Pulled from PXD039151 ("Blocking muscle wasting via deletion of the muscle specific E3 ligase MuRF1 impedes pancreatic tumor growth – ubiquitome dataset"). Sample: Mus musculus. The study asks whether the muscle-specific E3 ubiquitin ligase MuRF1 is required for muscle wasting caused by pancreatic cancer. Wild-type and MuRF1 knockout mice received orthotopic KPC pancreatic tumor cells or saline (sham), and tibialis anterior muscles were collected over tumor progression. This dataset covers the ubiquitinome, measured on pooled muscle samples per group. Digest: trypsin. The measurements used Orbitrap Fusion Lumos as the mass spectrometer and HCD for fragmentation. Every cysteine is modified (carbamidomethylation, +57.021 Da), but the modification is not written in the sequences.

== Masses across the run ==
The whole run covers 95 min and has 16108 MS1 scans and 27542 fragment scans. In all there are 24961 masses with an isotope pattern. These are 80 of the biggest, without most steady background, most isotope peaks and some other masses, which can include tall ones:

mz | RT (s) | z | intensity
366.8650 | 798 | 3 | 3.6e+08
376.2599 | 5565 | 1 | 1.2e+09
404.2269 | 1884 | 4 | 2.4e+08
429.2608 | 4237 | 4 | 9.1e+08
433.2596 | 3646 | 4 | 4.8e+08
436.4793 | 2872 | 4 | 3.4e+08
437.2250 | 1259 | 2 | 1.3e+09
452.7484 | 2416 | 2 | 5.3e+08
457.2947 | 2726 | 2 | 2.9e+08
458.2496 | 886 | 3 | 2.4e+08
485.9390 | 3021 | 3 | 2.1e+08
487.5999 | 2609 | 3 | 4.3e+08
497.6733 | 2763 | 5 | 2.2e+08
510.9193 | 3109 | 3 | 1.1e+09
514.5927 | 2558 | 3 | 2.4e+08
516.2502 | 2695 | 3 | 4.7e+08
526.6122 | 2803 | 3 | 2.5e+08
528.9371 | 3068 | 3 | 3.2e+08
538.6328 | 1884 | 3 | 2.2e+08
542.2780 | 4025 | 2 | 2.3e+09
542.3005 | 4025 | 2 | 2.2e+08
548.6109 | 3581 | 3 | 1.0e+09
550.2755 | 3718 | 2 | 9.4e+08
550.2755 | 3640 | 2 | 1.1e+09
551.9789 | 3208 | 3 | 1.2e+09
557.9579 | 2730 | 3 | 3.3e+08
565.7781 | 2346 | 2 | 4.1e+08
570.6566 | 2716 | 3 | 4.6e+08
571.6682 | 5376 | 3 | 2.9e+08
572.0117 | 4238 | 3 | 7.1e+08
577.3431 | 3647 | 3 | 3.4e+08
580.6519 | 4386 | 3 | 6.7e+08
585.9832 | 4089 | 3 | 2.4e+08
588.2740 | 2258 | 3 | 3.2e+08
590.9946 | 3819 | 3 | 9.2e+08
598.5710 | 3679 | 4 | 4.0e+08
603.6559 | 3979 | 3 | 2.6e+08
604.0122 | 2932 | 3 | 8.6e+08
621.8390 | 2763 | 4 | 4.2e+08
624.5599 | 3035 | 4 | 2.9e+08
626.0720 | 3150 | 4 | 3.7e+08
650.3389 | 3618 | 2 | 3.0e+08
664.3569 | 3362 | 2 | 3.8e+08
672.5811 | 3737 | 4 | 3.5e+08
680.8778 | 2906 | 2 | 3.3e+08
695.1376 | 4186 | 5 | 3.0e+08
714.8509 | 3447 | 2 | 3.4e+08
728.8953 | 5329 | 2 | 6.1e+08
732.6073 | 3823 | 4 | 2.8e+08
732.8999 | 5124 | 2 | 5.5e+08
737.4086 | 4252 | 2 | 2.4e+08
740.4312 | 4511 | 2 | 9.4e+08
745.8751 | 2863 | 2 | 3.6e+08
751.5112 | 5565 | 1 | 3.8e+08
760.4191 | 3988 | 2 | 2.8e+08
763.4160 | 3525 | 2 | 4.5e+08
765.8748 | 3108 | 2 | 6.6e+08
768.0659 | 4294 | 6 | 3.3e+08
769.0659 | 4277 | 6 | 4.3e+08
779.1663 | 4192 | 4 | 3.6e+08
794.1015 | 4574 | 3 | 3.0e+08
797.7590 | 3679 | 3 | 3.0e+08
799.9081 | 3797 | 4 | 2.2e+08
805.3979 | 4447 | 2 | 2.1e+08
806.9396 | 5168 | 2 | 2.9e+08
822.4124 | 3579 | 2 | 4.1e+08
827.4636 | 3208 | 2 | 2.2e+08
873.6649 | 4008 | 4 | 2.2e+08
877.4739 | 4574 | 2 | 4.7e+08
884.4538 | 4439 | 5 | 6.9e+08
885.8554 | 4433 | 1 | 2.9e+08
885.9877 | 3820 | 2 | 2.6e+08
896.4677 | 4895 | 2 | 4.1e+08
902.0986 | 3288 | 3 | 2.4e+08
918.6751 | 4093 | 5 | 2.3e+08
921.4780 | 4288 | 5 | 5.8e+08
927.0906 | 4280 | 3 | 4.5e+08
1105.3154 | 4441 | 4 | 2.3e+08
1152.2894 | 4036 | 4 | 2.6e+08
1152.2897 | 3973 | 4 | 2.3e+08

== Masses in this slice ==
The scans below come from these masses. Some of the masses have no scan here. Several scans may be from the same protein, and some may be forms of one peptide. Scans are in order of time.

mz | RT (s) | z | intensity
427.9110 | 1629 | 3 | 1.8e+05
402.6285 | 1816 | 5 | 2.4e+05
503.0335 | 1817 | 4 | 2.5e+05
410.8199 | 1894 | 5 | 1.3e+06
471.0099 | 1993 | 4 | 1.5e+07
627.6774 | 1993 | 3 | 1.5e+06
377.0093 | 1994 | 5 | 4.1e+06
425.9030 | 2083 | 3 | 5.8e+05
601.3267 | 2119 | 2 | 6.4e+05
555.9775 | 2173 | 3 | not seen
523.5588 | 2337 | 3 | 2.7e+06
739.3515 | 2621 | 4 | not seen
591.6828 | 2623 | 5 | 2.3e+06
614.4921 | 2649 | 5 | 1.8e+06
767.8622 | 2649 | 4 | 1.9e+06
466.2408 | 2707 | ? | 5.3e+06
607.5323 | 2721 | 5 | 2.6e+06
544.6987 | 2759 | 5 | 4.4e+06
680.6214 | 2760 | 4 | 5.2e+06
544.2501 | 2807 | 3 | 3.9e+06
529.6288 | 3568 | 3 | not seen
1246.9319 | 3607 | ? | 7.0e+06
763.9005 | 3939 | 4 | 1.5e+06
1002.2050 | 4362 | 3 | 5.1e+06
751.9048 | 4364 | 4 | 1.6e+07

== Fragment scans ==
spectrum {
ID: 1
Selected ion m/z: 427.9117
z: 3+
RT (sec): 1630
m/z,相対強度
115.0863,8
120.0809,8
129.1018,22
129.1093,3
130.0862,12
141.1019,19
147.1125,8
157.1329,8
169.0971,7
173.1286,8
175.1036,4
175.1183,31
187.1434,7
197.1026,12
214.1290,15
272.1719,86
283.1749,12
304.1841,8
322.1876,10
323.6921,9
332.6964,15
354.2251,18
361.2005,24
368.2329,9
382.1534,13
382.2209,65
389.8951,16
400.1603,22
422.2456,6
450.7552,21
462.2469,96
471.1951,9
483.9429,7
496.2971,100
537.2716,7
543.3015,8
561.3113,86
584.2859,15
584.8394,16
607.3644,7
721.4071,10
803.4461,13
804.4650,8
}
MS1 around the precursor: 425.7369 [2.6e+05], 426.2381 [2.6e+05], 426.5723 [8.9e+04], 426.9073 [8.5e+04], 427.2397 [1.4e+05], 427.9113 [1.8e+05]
Rank 1: GRPAPK[GG]VTWR, probability 0.99
Marked peaks: y3 462.2469 | y4 561.3113 | b4 382.2209 | y1 175.1183 | y2 361.2005 | y6^2+ 450.7552 | internal PA-CO 141.1019 | a4 354.2251 | b2 214.1290 | y5 803.4461 | b2-NH3 197.1026 | b6 721.4071 | y4-H2O 543.3015 | internal PA 169.0971

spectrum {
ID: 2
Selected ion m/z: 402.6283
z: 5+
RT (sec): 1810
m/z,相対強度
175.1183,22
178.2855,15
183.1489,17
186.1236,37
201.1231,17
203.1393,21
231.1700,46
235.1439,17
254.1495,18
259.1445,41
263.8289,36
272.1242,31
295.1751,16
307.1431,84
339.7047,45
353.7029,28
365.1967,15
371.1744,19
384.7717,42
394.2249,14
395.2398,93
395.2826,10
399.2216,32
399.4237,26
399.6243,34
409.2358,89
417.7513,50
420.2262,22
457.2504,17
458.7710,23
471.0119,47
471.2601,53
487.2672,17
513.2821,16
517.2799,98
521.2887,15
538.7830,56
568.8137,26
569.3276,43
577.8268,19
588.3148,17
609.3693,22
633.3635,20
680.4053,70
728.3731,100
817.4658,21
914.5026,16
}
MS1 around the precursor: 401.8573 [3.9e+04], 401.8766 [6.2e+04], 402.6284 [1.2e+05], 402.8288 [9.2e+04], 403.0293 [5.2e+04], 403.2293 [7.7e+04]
Rank 1: KLRVEAHVYGKPNPICK, probability 0.90
Marked peaks: y6 728.3731 | y4 517.2799 | b7-NH3^2+ 409.2358 | y2 307.1431 | b6-NH3 680.4053 | y9^2+ 538.7830 | b7^2+ 417.7513 | y4^2+ 259.1445 | internal GK 186.1236 | precursor-NH3^5+ 13C2 399.6243 | precursor-NH3^5+ 399.2216 | b10-NH3^2+ 568.8137 | precursor-NH3^5+ 13C 399.4237 | b8-NH3^2+ 458.7710 | y3 420.2262 | b5-NH3 609.3693 | b7-NH3 817.4658 | internal PIC 371.1744 | y10^2+ 588.3148 | y8^2+ 457.2504

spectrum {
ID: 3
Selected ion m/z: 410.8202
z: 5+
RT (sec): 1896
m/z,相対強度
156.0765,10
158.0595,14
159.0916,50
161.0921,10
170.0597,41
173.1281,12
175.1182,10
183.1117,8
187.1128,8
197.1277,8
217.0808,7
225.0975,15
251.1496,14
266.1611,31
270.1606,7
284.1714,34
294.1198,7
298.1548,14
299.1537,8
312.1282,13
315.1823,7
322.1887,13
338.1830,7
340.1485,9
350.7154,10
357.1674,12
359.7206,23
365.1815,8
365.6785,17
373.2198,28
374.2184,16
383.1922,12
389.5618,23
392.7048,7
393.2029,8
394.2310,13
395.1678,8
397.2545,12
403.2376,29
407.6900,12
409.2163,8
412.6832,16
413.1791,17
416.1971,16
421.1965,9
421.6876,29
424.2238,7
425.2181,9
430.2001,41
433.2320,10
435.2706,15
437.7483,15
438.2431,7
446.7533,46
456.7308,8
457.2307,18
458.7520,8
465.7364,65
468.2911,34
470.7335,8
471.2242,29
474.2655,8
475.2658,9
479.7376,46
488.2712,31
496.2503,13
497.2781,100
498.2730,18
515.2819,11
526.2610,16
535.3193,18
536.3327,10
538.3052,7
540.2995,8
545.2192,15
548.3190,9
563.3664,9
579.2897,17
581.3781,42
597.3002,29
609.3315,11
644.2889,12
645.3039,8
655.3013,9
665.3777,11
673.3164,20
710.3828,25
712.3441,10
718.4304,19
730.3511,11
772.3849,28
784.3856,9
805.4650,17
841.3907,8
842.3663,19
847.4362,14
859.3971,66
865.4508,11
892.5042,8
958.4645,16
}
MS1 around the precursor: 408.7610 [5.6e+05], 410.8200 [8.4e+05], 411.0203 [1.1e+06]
Rank 1: WKKGDDEVVTSSHLAIHK, probability 0.99
Marked peaks: y9^2+ 497.2781 | b7 859.3971 | immonium W 159.0916 | b8^2+ 479.7376 | y8^2+ 446.7533 | y5 581.3781 | b7^2+ 430.2001 | y4 468.2911 | y2 284.1714 | y9-H2O^2+ 488.2712 | y2-H2O 266.1611 | b8-NH3^2+ 471.2242 | b7-NH3^2+ 421.6876 | y7^2+ 403.2376 | y6^2+ 359.7206 | b7-NH3 842.3663 | y6 718.4304 | y7 805.4650 | b6^2+ 365.6785 | internal TSSH 413.1791 | b8 958.4645 | y8-H2O^2+ 437.7483 | internal HLAI 435.2706 | internal SH 225.0975 | internal HL 251.1496 | b2-NH3 298.1548 | internal HLA 322.1887 | internal SSH 312.1282 | y7-H2O^2+ 394.2310 | y3 397.2545 | b6-NH3^2+ 357.1674 | b6 730.3511 | b6-H2O 712.3441 | b7-H2O^2+ 421.1965 | b8-H2O^2+ 470.7335 | b7-H2O 841.3907 | internal SHLA 409.2163 | y8 892.5042 | y8-NH3^2+ 438.2431 | internal SSH-H2O 294.1198 | internal SHL 338.1830 | y10-NH3^2+ 538.3052 | b2 315.1823

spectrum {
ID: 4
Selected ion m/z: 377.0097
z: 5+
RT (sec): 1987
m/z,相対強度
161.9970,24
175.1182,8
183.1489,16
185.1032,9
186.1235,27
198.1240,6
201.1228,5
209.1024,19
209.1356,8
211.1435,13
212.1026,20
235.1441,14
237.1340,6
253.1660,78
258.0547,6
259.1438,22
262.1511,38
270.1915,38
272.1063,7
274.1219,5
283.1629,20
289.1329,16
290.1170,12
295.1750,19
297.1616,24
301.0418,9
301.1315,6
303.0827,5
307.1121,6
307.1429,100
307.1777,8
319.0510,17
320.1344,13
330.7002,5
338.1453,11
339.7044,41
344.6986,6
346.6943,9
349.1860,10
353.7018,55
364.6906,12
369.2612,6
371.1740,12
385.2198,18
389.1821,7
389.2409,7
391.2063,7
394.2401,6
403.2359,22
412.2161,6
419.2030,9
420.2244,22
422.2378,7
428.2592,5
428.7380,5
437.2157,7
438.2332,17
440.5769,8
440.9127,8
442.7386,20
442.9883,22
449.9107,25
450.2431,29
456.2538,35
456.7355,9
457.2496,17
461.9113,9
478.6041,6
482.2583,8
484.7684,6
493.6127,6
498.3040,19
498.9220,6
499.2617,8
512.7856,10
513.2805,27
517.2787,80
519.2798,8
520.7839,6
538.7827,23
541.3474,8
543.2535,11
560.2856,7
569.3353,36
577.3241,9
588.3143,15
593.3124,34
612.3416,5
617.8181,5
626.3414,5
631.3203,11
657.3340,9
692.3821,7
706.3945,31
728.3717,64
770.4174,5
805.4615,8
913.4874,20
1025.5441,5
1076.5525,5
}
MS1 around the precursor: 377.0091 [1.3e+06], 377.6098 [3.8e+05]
Relative to scan 2, this peptide measures about 128.09 Da lighter. Recurring here: scan 2's y2, y3, y4, y4^2+, y6, y8^2+, y9^2+ and y10^2+. Moved by the same mass, divided by the ion's charge: scan 2's b7^2+ to 353.7018 (b6^2+ here).
Rank 1: LRVEAHVYGKPNPICK, probability 0.99
Marked peaks: y2 307.1429 | y4 517.2787 | b2-NH3 253.1660 | y6 728.3717 | b6^2+ 353.7018 | b2 270.1915 | b5 569.3353 | internal RVEA 456.2538 | b6 706.3945 | b9^2+ 513.2805 | internal GK 186.1235 | y9^2+ 538.7827 | y3 420.2244 | y4^2+ 259.1438 | b7^2+ 403.2359 | internal PN 212.1026 | y8 913.4874 | internal AH 209.1024 | b4 498.3040 | b10^3+ 385.2198 | y8^2+ 457.2496 | y11^3+ 438.2332 | internal PI-CO 183.1489 | y2-H2O 289.1329 | y10^2+ 588.3143 | internal PI 211.1435 | internal EAH-H2O 320.1344 | internal PIC 371.1740 | y6^2+ 364.6906 | y2-NH3 290.1170 | internal EAH 338.1453 | y5 631.3203 | internal YGK 349.1860 | b10^2+ 577.3241 | y12^3+ 461.9113 | b7 805.4615 | a5 541.3474 | internal VEAH 437.2157 | internal PNPI 422.2378 | internal HV 237.1340 | b8^2+ 484.7684 | b6-H2O^2+ 344.6986 | b3 369.2612 | y9 1076.5525 | internal IC 274.1219 | b9 1025.5441 | y7^2+ 428.7380

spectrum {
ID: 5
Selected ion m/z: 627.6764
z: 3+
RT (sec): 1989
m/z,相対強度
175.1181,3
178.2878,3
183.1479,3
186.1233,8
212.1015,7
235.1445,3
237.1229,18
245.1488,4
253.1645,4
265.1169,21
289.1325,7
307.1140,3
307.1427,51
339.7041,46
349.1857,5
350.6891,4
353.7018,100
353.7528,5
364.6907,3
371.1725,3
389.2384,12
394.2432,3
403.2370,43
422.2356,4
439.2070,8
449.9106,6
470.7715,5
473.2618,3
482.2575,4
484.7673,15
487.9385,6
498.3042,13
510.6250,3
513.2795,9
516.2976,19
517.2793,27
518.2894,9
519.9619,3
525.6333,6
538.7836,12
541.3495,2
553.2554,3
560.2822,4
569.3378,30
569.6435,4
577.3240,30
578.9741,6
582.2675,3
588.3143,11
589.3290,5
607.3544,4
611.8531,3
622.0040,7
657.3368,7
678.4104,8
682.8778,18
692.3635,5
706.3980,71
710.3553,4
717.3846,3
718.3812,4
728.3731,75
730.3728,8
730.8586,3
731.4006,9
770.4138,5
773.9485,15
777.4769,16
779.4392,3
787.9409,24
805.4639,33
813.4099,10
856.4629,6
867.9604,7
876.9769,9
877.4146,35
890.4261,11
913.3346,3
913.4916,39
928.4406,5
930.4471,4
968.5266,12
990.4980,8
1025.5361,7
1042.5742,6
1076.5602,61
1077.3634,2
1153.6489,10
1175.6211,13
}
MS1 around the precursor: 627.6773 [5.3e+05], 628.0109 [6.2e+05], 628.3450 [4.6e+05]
The same neutral mass as scan 4, in a different charge state and at about the same time. Recurring here: scan 4's y2, y4, y6, y6^2+, y8, y9, y9^2+ and y10^2+.
Rank 1: LRVEAHVYGKPNPICK, probability 0.99
Marked peaks: b6^2+ 353.7018 | y6 728.3731 | b6 706.3980 | y9 1076.5602 | y2 307.1427 | b7^2+ 403.2370 | y8 913.4916 | b7 805.4639 | b5 569.3378 | b10^2+ 577.3240 | y4 517.2793 | b14^2+ 787.9409 | b12^2+ 682.8778 | b8^2+ 484.7673 | b4 498.3042 | y10 1175.6211 | b8 968.5266 | y9^2+ 538.7836 | y10^2+ 588.3143 | b10 1153.6489 | b13^2+ 731.4006 | b9^2+ 513.2795 | internal GK 186.1233 | y2-H2O 289.1325 | b15^2+ 867.9604 | b9 1025.5361 | precursor-NH3^3+ 622.0040 | internal PN 212.1015 | y7 856.4629 | internal YGK 349.1857 | y12^2+ 692.3635 | internal PNPI 422.2356 | b2-NH3 253.1645 | y6^2+ 364.6907 | internal PNPIC 582.2675 | internal PIC 371.1725 | b14-NH3^2+ 779.4392

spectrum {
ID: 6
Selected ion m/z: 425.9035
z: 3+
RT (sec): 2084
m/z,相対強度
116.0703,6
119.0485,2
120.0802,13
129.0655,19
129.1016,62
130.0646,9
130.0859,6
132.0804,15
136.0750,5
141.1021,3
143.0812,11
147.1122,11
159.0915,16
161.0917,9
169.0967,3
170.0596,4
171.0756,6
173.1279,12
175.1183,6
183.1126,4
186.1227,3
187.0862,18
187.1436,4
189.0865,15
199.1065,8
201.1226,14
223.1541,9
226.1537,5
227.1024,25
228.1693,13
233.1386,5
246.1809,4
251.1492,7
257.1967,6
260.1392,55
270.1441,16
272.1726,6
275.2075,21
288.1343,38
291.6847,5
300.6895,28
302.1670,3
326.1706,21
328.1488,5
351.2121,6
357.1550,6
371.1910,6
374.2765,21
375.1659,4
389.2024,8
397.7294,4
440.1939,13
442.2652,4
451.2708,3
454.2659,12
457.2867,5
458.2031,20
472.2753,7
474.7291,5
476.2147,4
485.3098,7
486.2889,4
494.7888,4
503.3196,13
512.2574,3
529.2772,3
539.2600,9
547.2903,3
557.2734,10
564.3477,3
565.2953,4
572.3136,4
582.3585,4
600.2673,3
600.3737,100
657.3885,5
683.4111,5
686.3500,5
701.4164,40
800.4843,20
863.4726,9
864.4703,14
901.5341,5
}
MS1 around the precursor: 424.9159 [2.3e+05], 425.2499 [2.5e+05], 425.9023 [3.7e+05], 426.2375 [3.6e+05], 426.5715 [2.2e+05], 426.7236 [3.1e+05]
Rank 1: TWSTVTPEVKK, probability 0.99
Marked peaks: y5 600.3737 | y1-H2O 129.1016 | a2 260.1392 | y6 701.4164 | b2 288.1343 | y5^2+ 300.6895 | internal PE 227.1024 | internal PEV 326.1706 | y3 374.2765 | y2 275.2075 | y7 800.4843 | b4-H2O 458.2031 | immonium W 159.0915 | internal ST 189.0865 | internal TV 201.1226 | internal VK 228.1693 | y4 503.3196 | internal TV-CO 173.1279 | internal PEVK 454.2659 | y1 147.1122 | b5-H2O 557.2734 | internal ST-CO 161.0917 | internal TP 199.1065 | internal STVT 389.2024 | y4-H2O 485.3098 | b3-H2O 357.1550 | y1-NH3 130.0859 | y6^2+ 351.2121 | internal ST-H2O 171.0756 | y2-H2O 257.1967 | y5-H2O^2+ 291.6847 | internal TPE 328.1488 | y8 901.5341 | y6-H2O 683.4111 | y4-NH3 486.2889 | b3 375.1659 | b4 476.2147 | y5-H2O 582.3585 | y8-H2O^2+ 442.2652 | b10^2+ 565.2953 | y9^2+ 494.7888 | internal TV-H2O 183.1126 | y8^2+ 451.2708

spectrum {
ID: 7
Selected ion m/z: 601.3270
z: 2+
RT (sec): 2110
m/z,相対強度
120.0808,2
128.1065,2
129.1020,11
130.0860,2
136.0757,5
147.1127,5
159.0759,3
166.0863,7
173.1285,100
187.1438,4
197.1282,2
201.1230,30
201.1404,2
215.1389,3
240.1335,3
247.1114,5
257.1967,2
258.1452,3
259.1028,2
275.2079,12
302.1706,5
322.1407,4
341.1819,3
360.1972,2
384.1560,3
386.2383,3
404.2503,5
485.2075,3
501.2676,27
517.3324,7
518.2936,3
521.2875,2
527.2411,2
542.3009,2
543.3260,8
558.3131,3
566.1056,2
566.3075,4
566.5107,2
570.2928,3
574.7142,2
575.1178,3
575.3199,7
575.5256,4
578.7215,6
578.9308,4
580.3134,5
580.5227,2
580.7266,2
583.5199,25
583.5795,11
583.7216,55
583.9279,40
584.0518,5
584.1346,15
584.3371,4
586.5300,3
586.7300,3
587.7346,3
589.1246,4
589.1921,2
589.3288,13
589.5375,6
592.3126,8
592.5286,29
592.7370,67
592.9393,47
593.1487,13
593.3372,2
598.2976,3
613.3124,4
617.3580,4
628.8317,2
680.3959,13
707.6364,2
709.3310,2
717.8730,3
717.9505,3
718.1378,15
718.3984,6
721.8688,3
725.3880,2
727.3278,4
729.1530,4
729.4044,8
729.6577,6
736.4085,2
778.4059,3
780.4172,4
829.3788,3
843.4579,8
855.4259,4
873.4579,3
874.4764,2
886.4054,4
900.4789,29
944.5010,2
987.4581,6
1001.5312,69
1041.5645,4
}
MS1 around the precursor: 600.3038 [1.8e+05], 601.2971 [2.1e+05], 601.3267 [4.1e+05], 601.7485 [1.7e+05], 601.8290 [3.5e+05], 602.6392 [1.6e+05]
Rank 1: SITGYYLEKK, probability 0.99
Marked peaks: a2 173.1285 | y8 1001.5312 | b2 201.1230 | y7 900.4789 | y8^2+ 501.2676 | y5 680.3959 | y2 275.2079 | y1-H2O 129.1020 | y6 843.4579 | y4 517.3324 | immonium Y 136.0757 | y1 147.1127 | b3 302.1706 | y3 404.2503 | internal TGY 322.1407 | b4-H2O 341.1819 | y3-H2O 386.2383 | internal GYY 384.1560 | y1-NH3 130.0860 | y2-H2O 257.1967
Probably mixed in: LTTGSEYQFR (2+), giving b2 215.1389 | y4 613.3124 | y6 829.3788 | y7 886.4054 | y8 987.4581

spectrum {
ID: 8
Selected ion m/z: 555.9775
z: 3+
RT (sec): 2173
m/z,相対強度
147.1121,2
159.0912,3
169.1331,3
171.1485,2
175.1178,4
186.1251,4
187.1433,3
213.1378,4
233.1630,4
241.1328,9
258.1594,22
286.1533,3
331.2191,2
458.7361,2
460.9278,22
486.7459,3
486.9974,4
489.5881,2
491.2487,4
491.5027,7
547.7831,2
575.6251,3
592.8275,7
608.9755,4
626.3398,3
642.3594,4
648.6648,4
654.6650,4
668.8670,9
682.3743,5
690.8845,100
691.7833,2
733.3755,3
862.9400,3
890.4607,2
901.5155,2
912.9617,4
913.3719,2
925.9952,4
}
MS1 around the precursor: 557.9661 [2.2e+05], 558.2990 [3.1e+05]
Rank 1: WVPVNK[GG]SAIPERR, probability 0.90
Marked peaks: y11^2+ 690.8845 | y11^3+ 460.9278 | a2 258.1594 | y9^2+ 592.8275 | y11-NH3^2+ 682.3743 | y10^2+ 642.3594 | y1 175.1178 | b2 286.1533 | immonium W 159.0912 | y2 331.2191

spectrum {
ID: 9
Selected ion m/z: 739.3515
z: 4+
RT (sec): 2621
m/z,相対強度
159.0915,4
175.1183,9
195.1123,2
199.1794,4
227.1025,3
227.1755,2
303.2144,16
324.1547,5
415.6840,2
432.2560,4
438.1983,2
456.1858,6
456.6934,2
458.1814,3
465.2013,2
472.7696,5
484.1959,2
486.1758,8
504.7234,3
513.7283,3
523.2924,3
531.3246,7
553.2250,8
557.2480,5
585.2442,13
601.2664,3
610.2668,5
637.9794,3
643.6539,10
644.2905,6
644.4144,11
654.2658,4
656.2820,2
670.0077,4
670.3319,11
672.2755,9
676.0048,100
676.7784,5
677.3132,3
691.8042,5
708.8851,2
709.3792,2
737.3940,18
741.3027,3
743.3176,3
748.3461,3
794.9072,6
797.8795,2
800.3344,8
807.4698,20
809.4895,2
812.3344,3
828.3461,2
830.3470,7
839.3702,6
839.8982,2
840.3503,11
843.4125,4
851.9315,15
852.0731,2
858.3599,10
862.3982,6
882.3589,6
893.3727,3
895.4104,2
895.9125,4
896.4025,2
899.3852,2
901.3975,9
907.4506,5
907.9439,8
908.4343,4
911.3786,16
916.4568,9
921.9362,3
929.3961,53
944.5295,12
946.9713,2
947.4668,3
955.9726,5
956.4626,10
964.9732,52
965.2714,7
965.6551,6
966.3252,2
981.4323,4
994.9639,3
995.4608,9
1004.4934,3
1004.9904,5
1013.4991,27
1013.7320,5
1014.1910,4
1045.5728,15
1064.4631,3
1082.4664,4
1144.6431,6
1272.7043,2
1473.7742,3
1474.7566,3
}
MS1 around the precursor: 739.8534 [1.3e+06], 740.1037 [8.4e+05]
Rank 1: TSCHVSWAPPENDGGSQVTHYIVEKR, probability 0.99
Marked peaks: y18^3+ 676.0048 | b8 929.3961 | y17^2+ 964.9732 | y18^2+ 1013.4991 | y6 807.4698 | y13^2+ 737.3940 | b8-H2O 911.3786 | y2 303.2144 | y15^2+ 851.9315 | y8 1045.5728 | b5 585.2442 | y7 944.5295 | y5 644.4144 | b7-H2O 840.3503 | b7 858.3599 | y17-NH3^2+ 956.4626 | y17^3+ 643.6539 | a8 901.3975 | y1 175.1183 | b6 672.2755 | y16^2+ 916.4568 | internal PPEND 553.2250 | b4 486.1758 | y16-NH3^2+ 907.9439 | y4 531.3246 | y14^2+ 794.9072 | y9 1144.6431 | internal PPE 324.1547 | y16-H2O^2+ 907.4506 | y17-H2O^2+ 955.9726 | y18-NH3^2+ 1004.9904 | y7^2+ 472.7696 | a5 557.2480 | y15-NH3^2+ 843.4125 | y3 432.2560 | b6-H2O 654.2658 | immonium W 159.0915 | y13 1473.7742 | b9-H2O^2+ 504.7234 | y8^2+ 523.2924 | a4 458.1814 | b13^2+ 741.3027 | b9^2+ 513.7283 | y18-H2O^2+ 1004.4934 | internal PE 227.1025 | internal PP 195.1123 | internal PPEN 438.1983 | internal SCHV 484.1959 | y10 1272.7043 | b8^2+ 465.2013 | y12^2+ 708.8851

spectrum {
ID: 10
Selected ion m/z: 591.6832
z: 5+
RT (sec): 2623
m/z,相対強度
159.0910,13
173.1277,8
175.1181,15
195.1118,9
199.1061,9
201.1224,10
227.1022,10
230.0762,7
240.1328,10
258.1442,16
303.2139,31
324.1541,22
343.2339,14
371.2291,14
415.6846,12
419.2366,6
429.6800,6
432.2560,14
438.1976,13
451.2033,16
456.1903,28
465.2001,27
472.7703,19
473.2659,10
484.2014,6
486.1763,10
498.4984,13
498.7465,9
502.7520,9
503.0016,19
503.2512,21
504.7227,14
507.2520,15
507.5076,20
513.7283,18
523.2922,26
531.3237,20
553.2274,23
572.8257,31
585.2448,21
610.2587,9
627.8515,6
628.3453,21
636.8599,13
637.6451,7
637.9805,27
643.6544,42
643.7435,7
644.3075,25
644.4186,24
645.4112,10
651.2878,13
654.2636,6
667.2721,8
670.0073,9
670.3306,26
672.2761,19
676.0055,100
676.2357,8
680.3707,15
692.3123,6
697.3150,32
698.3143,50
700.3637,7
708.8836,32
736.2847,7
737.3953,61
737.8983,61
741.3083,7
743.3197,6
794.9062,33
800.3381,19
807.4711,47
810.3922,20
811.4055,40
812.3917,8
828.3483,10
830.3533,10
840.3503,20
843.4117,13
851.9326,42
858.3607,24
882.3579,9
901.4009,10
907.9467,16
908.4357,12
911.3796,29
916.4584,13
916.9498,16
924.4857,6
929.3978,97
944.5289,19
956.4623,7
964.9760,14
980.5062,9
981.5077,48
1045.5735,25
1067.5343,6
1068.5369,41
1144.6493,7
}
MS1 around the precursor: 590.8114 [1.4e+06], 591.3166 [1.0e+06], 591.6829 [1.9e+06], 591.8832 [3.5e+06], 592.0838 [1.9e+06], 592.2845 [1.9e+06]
The same neutral mass as scan 9, at another charge and at about the same time. Recurring here: that scan's y12^2+, y13^2+, y14^2+, y15^2+, y16^2+, y17^2+, y17^3+ and y18^3+.
Rank 1: TSCHVSWAPPENDGGSQVTHYIVEKR, probability 0.99
Marked peaks: y18^3+ 676.0055 | b8 929.3978 | y13^2+ 13C 737.8983 | y13^2+ 737.3953 | y6 807.4711 | y15^2+ 851.9326 | y17^3+ 643.6544 | y14^2+ 794.9062 | y12^2+ 708.8836 | y2 303.2139 | y9^2+ 572.8257 | b8-H2O 911.3796 | b8-H2O^2+ 456.1903 | b8^2+ 465.2001 | y8^2+ 523.2922 | y8 1045.5735 | b7 858.3607 | internal PPEND 553.2274 | internal PPE 324.1541 | b5 585.2448 | y10-NH3^2+ 628.3453 | y4 531.3237 | b7-H2O 840.3503 | y7^2+ 472.7703 | y7 944.5289 | b6 672.2761 | b9^2+ 513.7283 | internal EK 258.1442 | y16-NH3^2+ 907.9467 | y1 175.1181 | y11^2+ 680.3707 | b9-H2O^2+ 504.7227 | y17^2+ 964.9760 | y3 432.2560 | immonium W 159.0910 | internal PPEN 438.1976 | y16^2+ 916.4584 | y15-NH3^2+ 843.4117 | y10^2+ 636.8599 | a8 901.4009 | internal PE 227.1022 | b4 486.1763 | internal VT 201.1224 | internal EK-H2O 240.1328 | internal PE-CO 199.1061 | internal PP 195.1118 | internal VT-CO 173.1277 | y17-NH3^2+ 956.4623 | y9 1144.6493 | y12-NH3^2+ 700.3637 | b13^2+ 741.3083 | internal ND 230.0762 | y10-H2O^2+ 627.8515 | b7^2+ 429.6800 | b6-H2O 654.2636

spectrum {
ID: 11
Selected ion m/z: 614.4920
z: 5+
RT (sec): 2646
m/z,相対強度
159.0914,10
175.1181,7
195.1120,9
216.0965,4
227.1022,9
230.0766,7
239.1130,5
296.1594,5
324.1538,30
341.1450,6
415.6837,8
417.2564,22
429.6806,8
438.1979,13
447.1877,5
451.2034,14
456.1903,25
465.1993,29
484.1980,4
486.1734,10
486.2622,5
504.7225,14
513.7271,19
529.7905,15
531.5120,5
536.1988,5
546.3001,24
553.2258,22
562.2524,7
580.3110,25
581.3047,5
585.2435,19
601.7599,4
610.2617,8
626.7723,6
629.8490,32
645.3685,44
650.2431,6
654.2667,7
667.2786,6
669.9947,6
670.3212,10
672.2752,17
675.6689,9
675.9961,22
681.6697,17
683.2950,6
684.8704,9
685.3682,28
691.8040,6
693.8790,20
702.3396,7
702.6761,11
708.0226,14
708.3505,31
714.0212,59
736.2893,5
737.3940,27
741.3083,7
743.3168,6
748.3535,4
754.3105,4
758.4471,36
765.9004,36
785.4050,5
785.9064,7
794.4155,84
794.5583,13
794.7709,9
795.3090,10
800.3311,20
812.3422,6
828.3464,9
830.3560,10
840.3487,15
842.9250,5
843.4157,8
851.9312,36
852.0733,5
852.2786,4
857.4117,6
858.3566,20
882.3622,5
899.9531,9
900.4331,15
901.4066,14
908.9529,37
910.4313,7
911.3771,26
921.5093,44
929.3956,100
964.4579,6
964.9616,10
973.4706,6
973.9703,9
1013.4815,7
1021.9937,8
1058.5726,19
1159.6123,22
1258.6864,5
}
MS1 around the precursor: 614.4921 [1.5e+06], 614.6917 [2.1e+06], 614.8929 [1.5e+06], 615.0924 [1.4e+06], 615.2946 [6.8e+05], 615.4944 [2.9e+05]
Relative to scan 10, the neutral mass is about 114.04 Da heavier. Recurring here: that scan's b6, b7, b7^2+, b8, b8^2+, b9^2+, b13^2+ and y1. Shifted by that mass: that scan's y2 to 417.2564, y3 to 546.3001, y4 to 645.3685, y6 to 921.5093, y7 to 1058.5726.
Rank 1: TSCHVSWAPPENDGGSQVTHYIVEK[GG]R, probability 0.99
Marked peaks: b8 929.3956 | y13^2+ 794.4155 | y18^3+ 714.0212 | y4 645.3685 | y6 921.5093 | y15^2+ 908.9529 | y12^2+ 765.9004 | y5 758.4471 | y14^2+ 851.9312 | y9^2+ 629.8490 | internal PPE 324.1538 | b8^2+ 465.1993 | y10-NH3^2+ 685.3682 | y11^2+ 737.3940 | b8-H2O 911.3771 | b8-H2O^2+ 456.1903 | y8^2+ 580.3110 | y3 546.3001 | internal PPEND 553.2258 | y2 417.2564 | y8 1159.6123 | b7 858.3566 | y10^2+ 693.8790 | b5 585.2435 | y7 1058.5726 | b9^2+ 513.7271 | y17^3+ 681.6697 | b6 672.2752 | y7^2+ 529.7905 | y15-NH3^2+ 900.4331 | b7-H2O 840.3487 | b9-H2O^2+ 504.7225 | internal PPEN 438.1979 | b4 486.1734 | a7 830.3560 | y16-NH3^2+ 964.9616 | immonium W 159.0914 | y16^2+ 13C 973.9703 | y15-H2O^2+ 899.9531 | y10-H2O^2+ 684.8704 | internal PE 227.1022 | internal PP 195.1120 | b7^2+ 429.6806 | y14-NH3^2+ 843.4157 | y17^2+ 1021.9937 | internal ND 230.0766 | b13^2+ 741.3083 | y13-NH3^2+ 785.9064 | b10^2+ 562.2524 | b6-H2O 654.2667 | y17-NH3^2+ 1013.4815 | y1 175.1181 | internal PEN 341.1450 | y16^2+ 973.4706 | y16-H2O^2+ 964.4579 | b11^2+ 626.7723 | y13-H2O^2+ 785.4050 | y9 1258.6864 | internal TH 239.1130 | y14-H2O^2+ 842.9250 | internal SQ 216.0965 | internal SCHV 484.1980

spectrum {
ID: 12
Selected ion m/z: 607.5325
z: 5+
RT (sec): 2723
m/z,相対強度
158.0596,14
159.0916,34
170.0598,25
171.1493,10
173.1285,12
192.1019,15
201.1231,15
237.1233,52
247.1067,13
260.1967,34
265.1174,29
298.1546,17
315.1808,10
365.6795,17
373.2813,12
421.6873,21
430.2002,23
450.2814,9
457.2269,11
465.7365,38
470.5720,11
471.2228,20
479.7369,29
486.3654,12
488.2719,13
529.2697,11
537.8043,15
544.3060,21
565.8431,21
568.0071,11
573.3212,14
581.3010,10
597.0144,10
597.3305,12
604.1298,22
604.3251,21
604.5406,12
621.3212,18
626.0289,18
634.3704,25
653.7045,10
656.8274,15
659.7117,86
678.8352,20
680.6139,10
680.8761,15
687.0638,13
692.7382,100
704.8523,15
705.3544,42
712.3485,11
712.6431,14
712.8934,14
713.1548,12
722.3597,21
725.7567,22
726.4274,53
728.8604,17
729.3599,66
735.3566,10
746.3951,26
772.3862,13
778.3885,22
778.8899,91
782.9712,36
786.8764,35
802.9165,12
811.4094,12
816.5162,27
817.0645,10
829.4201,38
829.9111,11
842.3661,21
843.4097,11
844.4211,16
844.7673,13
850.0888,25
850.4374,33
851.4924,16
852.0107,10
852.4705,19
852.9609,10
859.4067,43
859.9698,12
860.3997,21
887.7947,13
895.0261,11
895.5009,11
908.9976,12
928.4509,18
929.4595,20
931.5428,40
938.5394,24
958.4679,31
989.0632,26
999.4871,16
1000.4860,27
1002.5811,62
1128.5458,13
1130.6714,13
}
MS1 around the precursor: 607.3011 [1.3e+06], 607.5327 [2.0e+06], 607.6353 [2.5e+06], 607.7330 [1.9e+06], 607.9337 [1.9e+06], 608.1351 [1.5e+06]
Compared with scan 3, this peptide measures about 983.56 Da heavier. Recurring here: that scan's b2, b6^2+, b7, b7^2+, b8 and b8^2+. Moved by the same mass, divided by the ion's charge: scan 3's y6^2+ to 851.4924 (y16^2+ here), y7^2+ to 895.0261 (y17^2+ here), y8^2+ to 938.5394 (y18^2+ here), y9^2+ to 989.0632 (y19^2+ here).
Rank 1: WKKGDDEVVTSSHLAIHKADGSSVLIIK, probability 0.99
Marked peaks: y20^3+ 692.7382 | y19^3+ 659.7117 | y10 1002.5811 | y14^2+ 726.4274 | b7 859.4067 | y9 931.5428 | y15^2+ 782.9712 | y2 260.1967 | immonium W 159.0916 | b8 958.4679 | b8^2+ 479.7369 | y8 816.5162 | y19^2+ 989.0632 | b24^3+ 850.0888 | y12^2+ 634.3704 | y18^2+ 938.5394 | b7^2+ 430.2002 | y21^3+ 725.7567 | precursor-NH3^5+ 604.1298 | b7-NH3 842.3661 | precursor-NH3^5+ 13C 604.3251 | y11^2+ 565.8431 | b7-NH3^2+ 421.6873 | b8-NH3^2+ 471.2228 | y18^3+ 626.0289 | b2-NH3 298.1546 | b6^2+ 365.6795 | y16^2+ 851.4924 | internal VT 201.1231 | y11 1130.6714 | b25^3+ 887.7947 | y4 486.3654 | y3 373.2813 | internal VT-CO 173.1285 | y16^3+ 568.0071 | b6-H2O 712.3485 | y17^2+ 895.0261 | b9^2+ 529.2697 | b23^3+ 817.0645 | b13^2+ 735.3566 | b2 315.1808 | y17^3+ 597.0144 | internal AIHK 450.2814

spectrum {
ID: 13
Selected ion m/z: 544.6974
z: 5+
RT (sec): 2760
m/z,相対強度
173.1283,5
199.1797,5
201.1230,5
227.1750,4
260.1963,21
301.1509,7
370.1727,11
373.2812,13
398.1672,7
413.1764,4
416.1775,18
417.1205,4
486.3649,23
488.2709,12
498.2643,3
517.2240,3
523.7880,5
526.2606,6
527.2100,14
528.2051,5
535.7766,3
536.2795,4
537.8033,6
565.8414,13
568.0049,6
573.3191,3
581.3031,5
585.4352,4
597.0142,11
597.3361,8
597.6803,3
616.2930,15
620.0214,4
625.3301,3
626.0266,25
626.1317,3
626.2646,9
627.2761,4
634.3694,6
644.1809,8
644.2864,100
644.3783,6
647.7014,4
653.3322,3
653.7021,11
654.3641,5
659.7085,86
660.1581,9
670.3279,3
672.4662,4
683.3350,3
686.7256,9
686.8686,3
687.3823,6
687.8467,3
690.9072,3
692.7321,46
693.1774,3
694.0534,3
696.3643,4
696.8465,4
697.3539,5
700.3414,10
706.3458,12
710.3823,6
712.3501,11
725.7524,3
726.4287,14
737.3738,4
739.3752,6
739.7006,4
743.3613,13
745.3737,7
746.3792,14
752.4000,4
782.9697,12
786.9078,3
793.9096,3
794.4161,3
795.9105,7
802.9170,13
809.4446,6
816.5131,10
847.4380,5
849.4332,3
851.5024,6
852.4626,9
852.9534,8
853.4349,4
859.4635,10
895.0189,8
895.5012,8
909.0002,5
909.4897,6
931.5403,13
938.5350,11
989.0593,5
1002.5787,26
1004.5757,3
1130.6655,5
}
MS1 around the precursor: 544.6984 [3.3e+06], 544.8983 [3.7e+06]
Against scan 12, the neutral mass is about 314.18 Da lighter. The peaks in common include that scan's y17^2+, y17^3+, y18^2+, y18^3+, y19^2+, y19^3+, y20^3+ and y21^3+. Shifted by that mass, divided by the ion's charge: scan 12's b8 to 644.2864 (b6 here), b23^3+ to 712.3501 (b21^3+ here), b24^3+ to 745.3737 (b22^3+ here).
Rank 1: KGDDEVVTSSHLAIHKADGSSVLIIK, probability 0.99
Marked peaks: b6 644.2864 | y19^3+ 659.7085 | y20^3+ 692.7321 | y10 1002.5787 | y18^3+ 626.0266 | y4 486.3649 | y2 260.1963 | b4 416.1775 | a6 616.2930 | y14^2+ 726.4287 | b5-H2O 527.2100 | y11^2+ 565.8414 | y9 931.5403 | y3 373.2812 | b7 743.3613 | y15^2+ 782.9697 | b21^3+ 712.3501 | y18^2+ 938.5350 | y17^3+ 597.0142 | y8 816.5131 | y17^2+ 895.0189 | b4-H2O 398.1672 | b3 301.1509 | b22^3+ 745.3737 | y16^3+ 568.0049 | y12^2+ 634.3694 | y16^2+ 851.5024 | y19^2+ 989.0593 | internal LI-CO 199.1797 | y11 1130.6655 | internal VT-CO 173.1283 | internal VT 201.1230 | internal LI 227.1750 | y6 672.4662 | internal TSSH 413.1764 | y5 585.4352 | y21^3+ 725.7524 | b20^3+ 683.3350 | y13^2+ 690.9072 | b13^2+ 670.3279

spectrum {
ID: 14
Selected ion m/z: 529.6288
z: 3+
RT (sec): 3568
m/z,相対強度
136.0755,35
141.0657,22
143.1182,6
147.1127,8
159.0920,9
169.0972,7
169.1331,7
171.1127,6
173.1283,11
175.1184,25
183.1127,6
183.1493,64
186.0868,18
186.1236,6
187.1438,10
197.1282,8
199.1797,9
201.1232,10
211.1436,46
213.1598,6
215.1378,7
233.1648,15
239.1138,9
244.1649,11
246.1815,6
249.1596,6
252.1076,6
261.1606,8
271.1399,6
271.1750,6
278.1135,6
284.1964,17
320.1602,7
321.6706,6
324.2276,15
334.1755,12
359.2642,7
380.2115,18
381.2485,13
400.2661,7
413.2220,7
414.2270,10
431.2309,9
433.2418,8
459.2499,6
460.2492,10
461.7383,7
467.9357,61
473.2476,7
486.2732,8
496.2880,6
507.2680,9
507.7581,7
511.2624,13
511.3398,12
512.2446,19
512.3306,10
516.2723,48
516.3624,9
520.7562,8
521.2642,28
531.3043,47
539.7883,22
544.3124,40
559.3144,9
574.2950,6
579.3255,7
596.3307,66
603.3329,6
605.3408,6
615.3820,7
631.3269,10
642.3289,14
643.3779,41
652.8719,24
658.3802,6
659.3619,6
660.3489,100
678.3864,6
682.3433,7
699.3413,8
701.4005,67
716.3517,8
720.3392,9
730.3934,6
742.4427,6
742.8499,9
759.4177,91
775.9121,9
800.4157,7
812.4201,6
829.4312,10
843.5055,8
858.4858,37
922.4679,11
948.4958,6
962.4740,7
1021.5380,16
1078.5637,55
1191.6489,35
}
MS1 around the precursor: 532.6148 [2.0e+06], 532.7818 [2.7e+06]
Rank 1: GGAPIIGYVVEMRPK, probability 0.99
Marked peaks: y5 660.3489 | y6 759.4177 | y12^2+ 701.4005 | y10^2+ 596.3307 | internal PI-CO 183.1493 | y12^3+ 467.9357 | y9 1078.5637 | y4 531.3043 | internal PI 211.1436 | internal PIIGYV 643.3779 | internal PIIGY 544.3124 | y7 858.4858 | y10 1191.6489 | immonium Y 136.0755 | y11^2+ 652.8719 | y9^2+ 539.7883 | y6^2+ 380.2115 | b3 186.0868 | internal IIG 284.1964 | internal PII 324.2276 | internal PIIG 381.2485 | internal IGY 334.1755 | y2 244.1649 | internal IGYV 433.2418 | y1 147.1127 | internal AP 169.0972 | y3 400.2661 | internal GYV 320.1602 | internal IG 171.1127 | y5-H2O^2+ 321.6706 | internal IG-CO 143.1182

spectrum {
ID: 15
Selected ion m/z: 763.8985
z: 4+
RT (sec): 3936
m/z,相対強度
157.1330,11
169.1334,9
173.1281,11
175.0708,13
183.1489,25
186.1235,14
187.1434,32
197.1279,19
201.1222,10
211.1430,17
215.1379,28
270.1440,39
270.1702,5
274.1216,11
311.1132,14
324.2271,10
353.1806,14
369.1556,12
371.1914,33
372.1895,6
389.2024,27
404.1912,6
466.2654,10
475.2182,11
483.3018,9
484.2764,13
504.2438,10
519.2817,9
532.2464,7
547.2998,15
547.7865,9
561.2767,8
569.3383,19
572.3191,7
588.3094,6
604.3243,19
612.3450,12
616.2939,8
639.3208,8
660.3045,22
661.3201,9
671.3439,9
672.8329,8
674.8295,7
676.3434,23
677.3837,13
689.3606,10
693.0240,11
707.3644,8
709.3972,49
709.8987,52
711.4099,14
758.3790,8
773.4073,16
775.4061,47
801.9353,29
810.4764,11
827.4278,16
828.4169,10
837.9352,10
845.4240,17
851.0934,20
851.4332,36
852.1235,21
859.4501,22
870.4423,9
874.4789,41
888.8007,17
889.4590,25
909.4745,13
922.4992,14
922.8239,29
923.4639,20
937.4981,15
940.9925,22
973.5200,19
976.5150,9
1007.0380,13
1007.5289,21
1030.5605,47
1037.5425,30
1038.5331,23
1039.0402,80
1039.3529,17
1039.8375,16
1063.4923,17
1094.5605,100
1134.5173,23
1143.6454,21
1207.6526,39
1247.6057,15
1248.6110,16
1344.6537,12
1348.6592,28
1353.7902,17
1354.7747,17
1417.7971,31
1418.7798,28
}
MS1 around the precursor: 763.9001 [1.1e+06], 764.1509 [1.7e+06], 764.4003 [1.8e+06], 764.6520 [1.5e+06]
Rank 1: SSITLAW[Dioxidation]GKPVYDGGAPIIGYVVEM[Oxidation]RPK, probability 0.70; SSITLAW[Dioxidation]GKPVYDGGAPIIGYVVEMRP[Oxidation]K, probability 0.15
Marked peaks under the best match: y9 1094.5605 | y19^2+ 1039.0402 | y12^2+ 13C 709.8987 | y12^2+ 709.3972 | y6 775.4061 | y9-CH4SO 1030.5605 | y7 874.4789 | y10 1207.6526 | b3-H2O 270.1440 | y23^3+ 13C 851.4332 | b4-H2O 371.1914 | internal IT-CO 187.1434 | y12 1417.7971 | y8 1037.5425 | y15^2+ 801.9353 | internal IT 215.1379 | b4 389.2024 | internal PI-CO 183.1489 | y5 676.3434 | y16^2+ 859.4501 | y17^2+ 940.9925 | y10-CH4SO 1143.6454 | y23^3+ 851.0934 | b18^2+ 923.4639 | y10^2+ 604.3243 | internal PV 197.1279 | y12-CH4SO 1353.7902 | y24^3+ 888.8007 | internal PI 211.1430 | y22^3+ 827.4278 | y4 547.2998 | y25^3+ 922.4992 | internal GK 186.1235 | y6-CH4SO 711.4099 | b5-H2O 484.2764 | b2 175.0708 | y19-CH4SO^2+ 1007.0380 | y5-CH4SO 612.3450 | y7-CH4SO 810.4764 | internal PVYD 475.2182 | internal SI-CO 173.1281 | y19^3+ 693.0240 | internal PII 324.2271 | internal TLAW[Dioxidation] 504.2438 | internal SI 201.1222 | b9 976.5150 | y9^2+ 547.7865 | y4-CH4SO 483.3018 | y8^2+ 519.2817 | internal PV-CO 169.1334 | y6-NH3 758.3790 | internal W[Dioxidation]GK 404.1912

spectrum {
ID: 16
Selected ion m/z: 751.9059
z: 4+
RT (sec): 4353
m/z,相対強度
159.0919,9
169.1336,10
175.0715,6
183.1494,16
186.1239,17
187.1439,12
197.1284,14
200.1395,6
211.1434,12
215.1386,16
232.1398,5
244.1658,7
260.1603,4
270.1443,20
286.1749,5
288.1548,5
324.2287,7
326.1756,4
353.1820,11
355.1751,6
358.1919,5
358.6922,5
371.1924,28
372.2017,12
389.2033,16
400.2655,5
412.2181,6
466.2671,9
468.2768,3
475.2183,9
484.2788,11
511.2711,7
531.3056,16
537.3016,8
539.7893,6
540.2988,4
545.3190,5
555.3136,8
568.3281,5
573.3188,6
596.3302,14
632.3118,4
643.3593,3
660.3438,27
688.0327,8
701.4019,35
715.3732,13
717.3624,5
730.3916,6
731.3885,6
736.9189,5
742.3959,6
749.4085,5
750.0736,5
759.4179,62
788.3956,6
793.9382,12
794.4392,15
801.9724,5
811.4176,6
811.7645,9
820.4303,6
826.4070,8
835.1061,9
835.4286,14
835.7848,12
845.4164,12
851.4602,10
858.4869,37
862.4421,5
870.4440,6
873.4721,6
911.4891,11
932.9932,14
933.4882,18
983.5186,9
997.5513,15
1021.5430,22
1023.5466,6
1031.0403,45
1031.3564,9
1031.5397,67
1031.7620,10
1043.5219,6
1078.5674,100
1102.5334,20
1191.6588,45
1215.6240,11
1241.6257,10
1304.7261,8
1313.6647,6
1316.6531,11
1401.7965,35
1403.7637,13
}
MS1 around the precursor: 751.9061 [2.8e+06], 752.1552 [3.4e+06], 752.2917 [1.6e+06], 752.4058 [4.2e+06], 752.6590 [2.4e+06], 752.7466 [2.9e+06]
Compared with scan 14, this peptide measures about 1417.73 Da heavier. Recurring here: scan 14's y4, y5, y7, y9, y9^2+, y10, y10^2+ and y12^2+.
Rank 1: SSITLAWGKPVYDGGAPIIGYVVEMRPK, probability 0.99
Marked peaks: y9 1078.5674 | y19^2+ 13C 1031.5397 | b7 759.4179 | y10 1191.6588 | y19^2+ 1031.0403 | y7 858.4869 | y12 1401.7965 | y12^2+ 701.4019 | b4-H2O 371.1924 | y5 660.3438 | y8 1021.5430 | b3-H2O 270.1443 | y17^2+ 13C 933.4882 | internal GK 186.1239 | y4 531.3056 | b4 389.2033 | internal PI-CO 183.1494 | internal IT 215.1386 | y15^2+ 13C 794.4392 | y17^2+ 932.9932 | internal PV 197.1284 | y10^2+ 596.3302 | internal PI 211.1434 | internal IT-CO 187.1439 | y15^2+ 793.9382 | internal WGK 372.2017 | b5-H2O 484.2788 | internal PV-CO 169.1336 | y16^2+ 851.4602 | immonium W 159.0919 | internal PVYD 475.2183 | y23^3+ 835.1061 | b20-H2O^2+ 983.5186 | y11 1304.7261 | b6-H2O 555.3136 | y8^2+ 511.2711 | y2 244.1658 | internal PII 324.2287 | b6 573.3188 | y6-NH3 742.3959 | b2 175.0715 | y22^3+ 811.4176 | y20^3+ 730.3916 | b10-H2O 1023.5466 | y9^2+ 539.7893 | y21^3+ 749.4085 | b3 288.1548 | internal TLA 286.1749 | y13^2+ 736.9189 | y3 400.2655 | a3 260.1603 | b12-H2O^2+ 643.3593

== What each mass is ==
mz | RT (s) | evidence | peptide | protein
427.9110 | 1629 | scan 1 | GRPAPK[GG]VTWR | Ttn
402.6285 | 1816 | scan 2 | KLRVEAHVYGKPNPICK | Ttn
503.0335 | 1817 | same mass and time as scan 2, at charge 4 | KLRVEAHVYGKPNPICK | Ttn
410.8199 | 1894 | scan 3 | WKKGDDEVVTSSHLAIHK | Ttn
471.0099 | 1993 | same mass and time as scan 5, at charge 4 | LRVEAHVYGKPNPICK | Ttn
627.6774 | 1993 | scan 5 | LRVEAHVYGKPNPICK | Ttn
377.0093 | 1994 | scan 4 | LRVEAHVYGKPNPICK | Ttn
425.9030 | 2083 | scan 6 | TWSTVTPEVKK | Ttn
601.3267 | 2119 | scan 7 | SITGYYLEKK | Ttn
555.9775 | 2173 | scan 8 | WVPVNK[GG]SAIPERR | Ttn
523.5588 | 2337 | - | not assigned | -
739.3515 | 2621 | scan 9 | TSCHVSWAPPENDGGSQVTHYIVEKR | Ttn
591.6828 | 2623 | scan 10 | TSCHVSWAPPENDGGSQVTHYIVEKR | Ttn
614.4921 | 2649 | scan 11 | TSCHVSWAPPENDGGSQVTHYIVEK[GG]R | Ttn
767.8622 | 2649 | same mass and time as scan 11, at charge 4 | TSCHVSWAPPENDGGSQVTHYIVEK[GG]R | Ttn
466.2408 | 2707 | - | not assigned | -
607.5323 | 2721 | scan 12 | WKKGDDEVVTSSHLAIHKADGSSVLIIK | Ttn
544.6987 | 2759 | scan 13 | KGDDEVVTSSHLAIHKADGSSVLIIK | Ttn
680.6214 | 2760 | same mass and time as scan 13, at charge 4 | KGDDEVVTSSHLAIHKADGSSVLIIK | Ttn
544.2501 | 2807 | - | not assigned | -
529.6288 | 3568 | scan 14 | GGAPIIGYVVEMRPK | Ttn
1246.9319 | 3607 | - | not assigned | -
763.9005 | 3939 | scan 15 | SSITLAW[Dioxidation]GKPVYDGGAPIIGYVVEM[Oxidation]RPK (site uncertain) | Ttn
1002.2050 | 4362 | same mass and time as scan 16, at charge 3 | SSITLAWGKPVYDGGAPIIGYVVEMRPK | Ttn
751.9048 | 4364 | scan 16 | SSITLAWGKPVYDGGAPIIGYVVEMRPK | Ttn

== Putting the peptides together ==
- Scans 1, 2, 3, 4, 5, 6, 7, 8, 9, 10, 11, 12, 13, 14, 15 and 16: 12 peptides of Titin (Ttn, A2ASS6). These scans cover residues 20215-20224, 20231-20243, 20300-20327, 20421-20430, 20502-20527, 20533-20543 and 20704-20748 of its 35213 residues.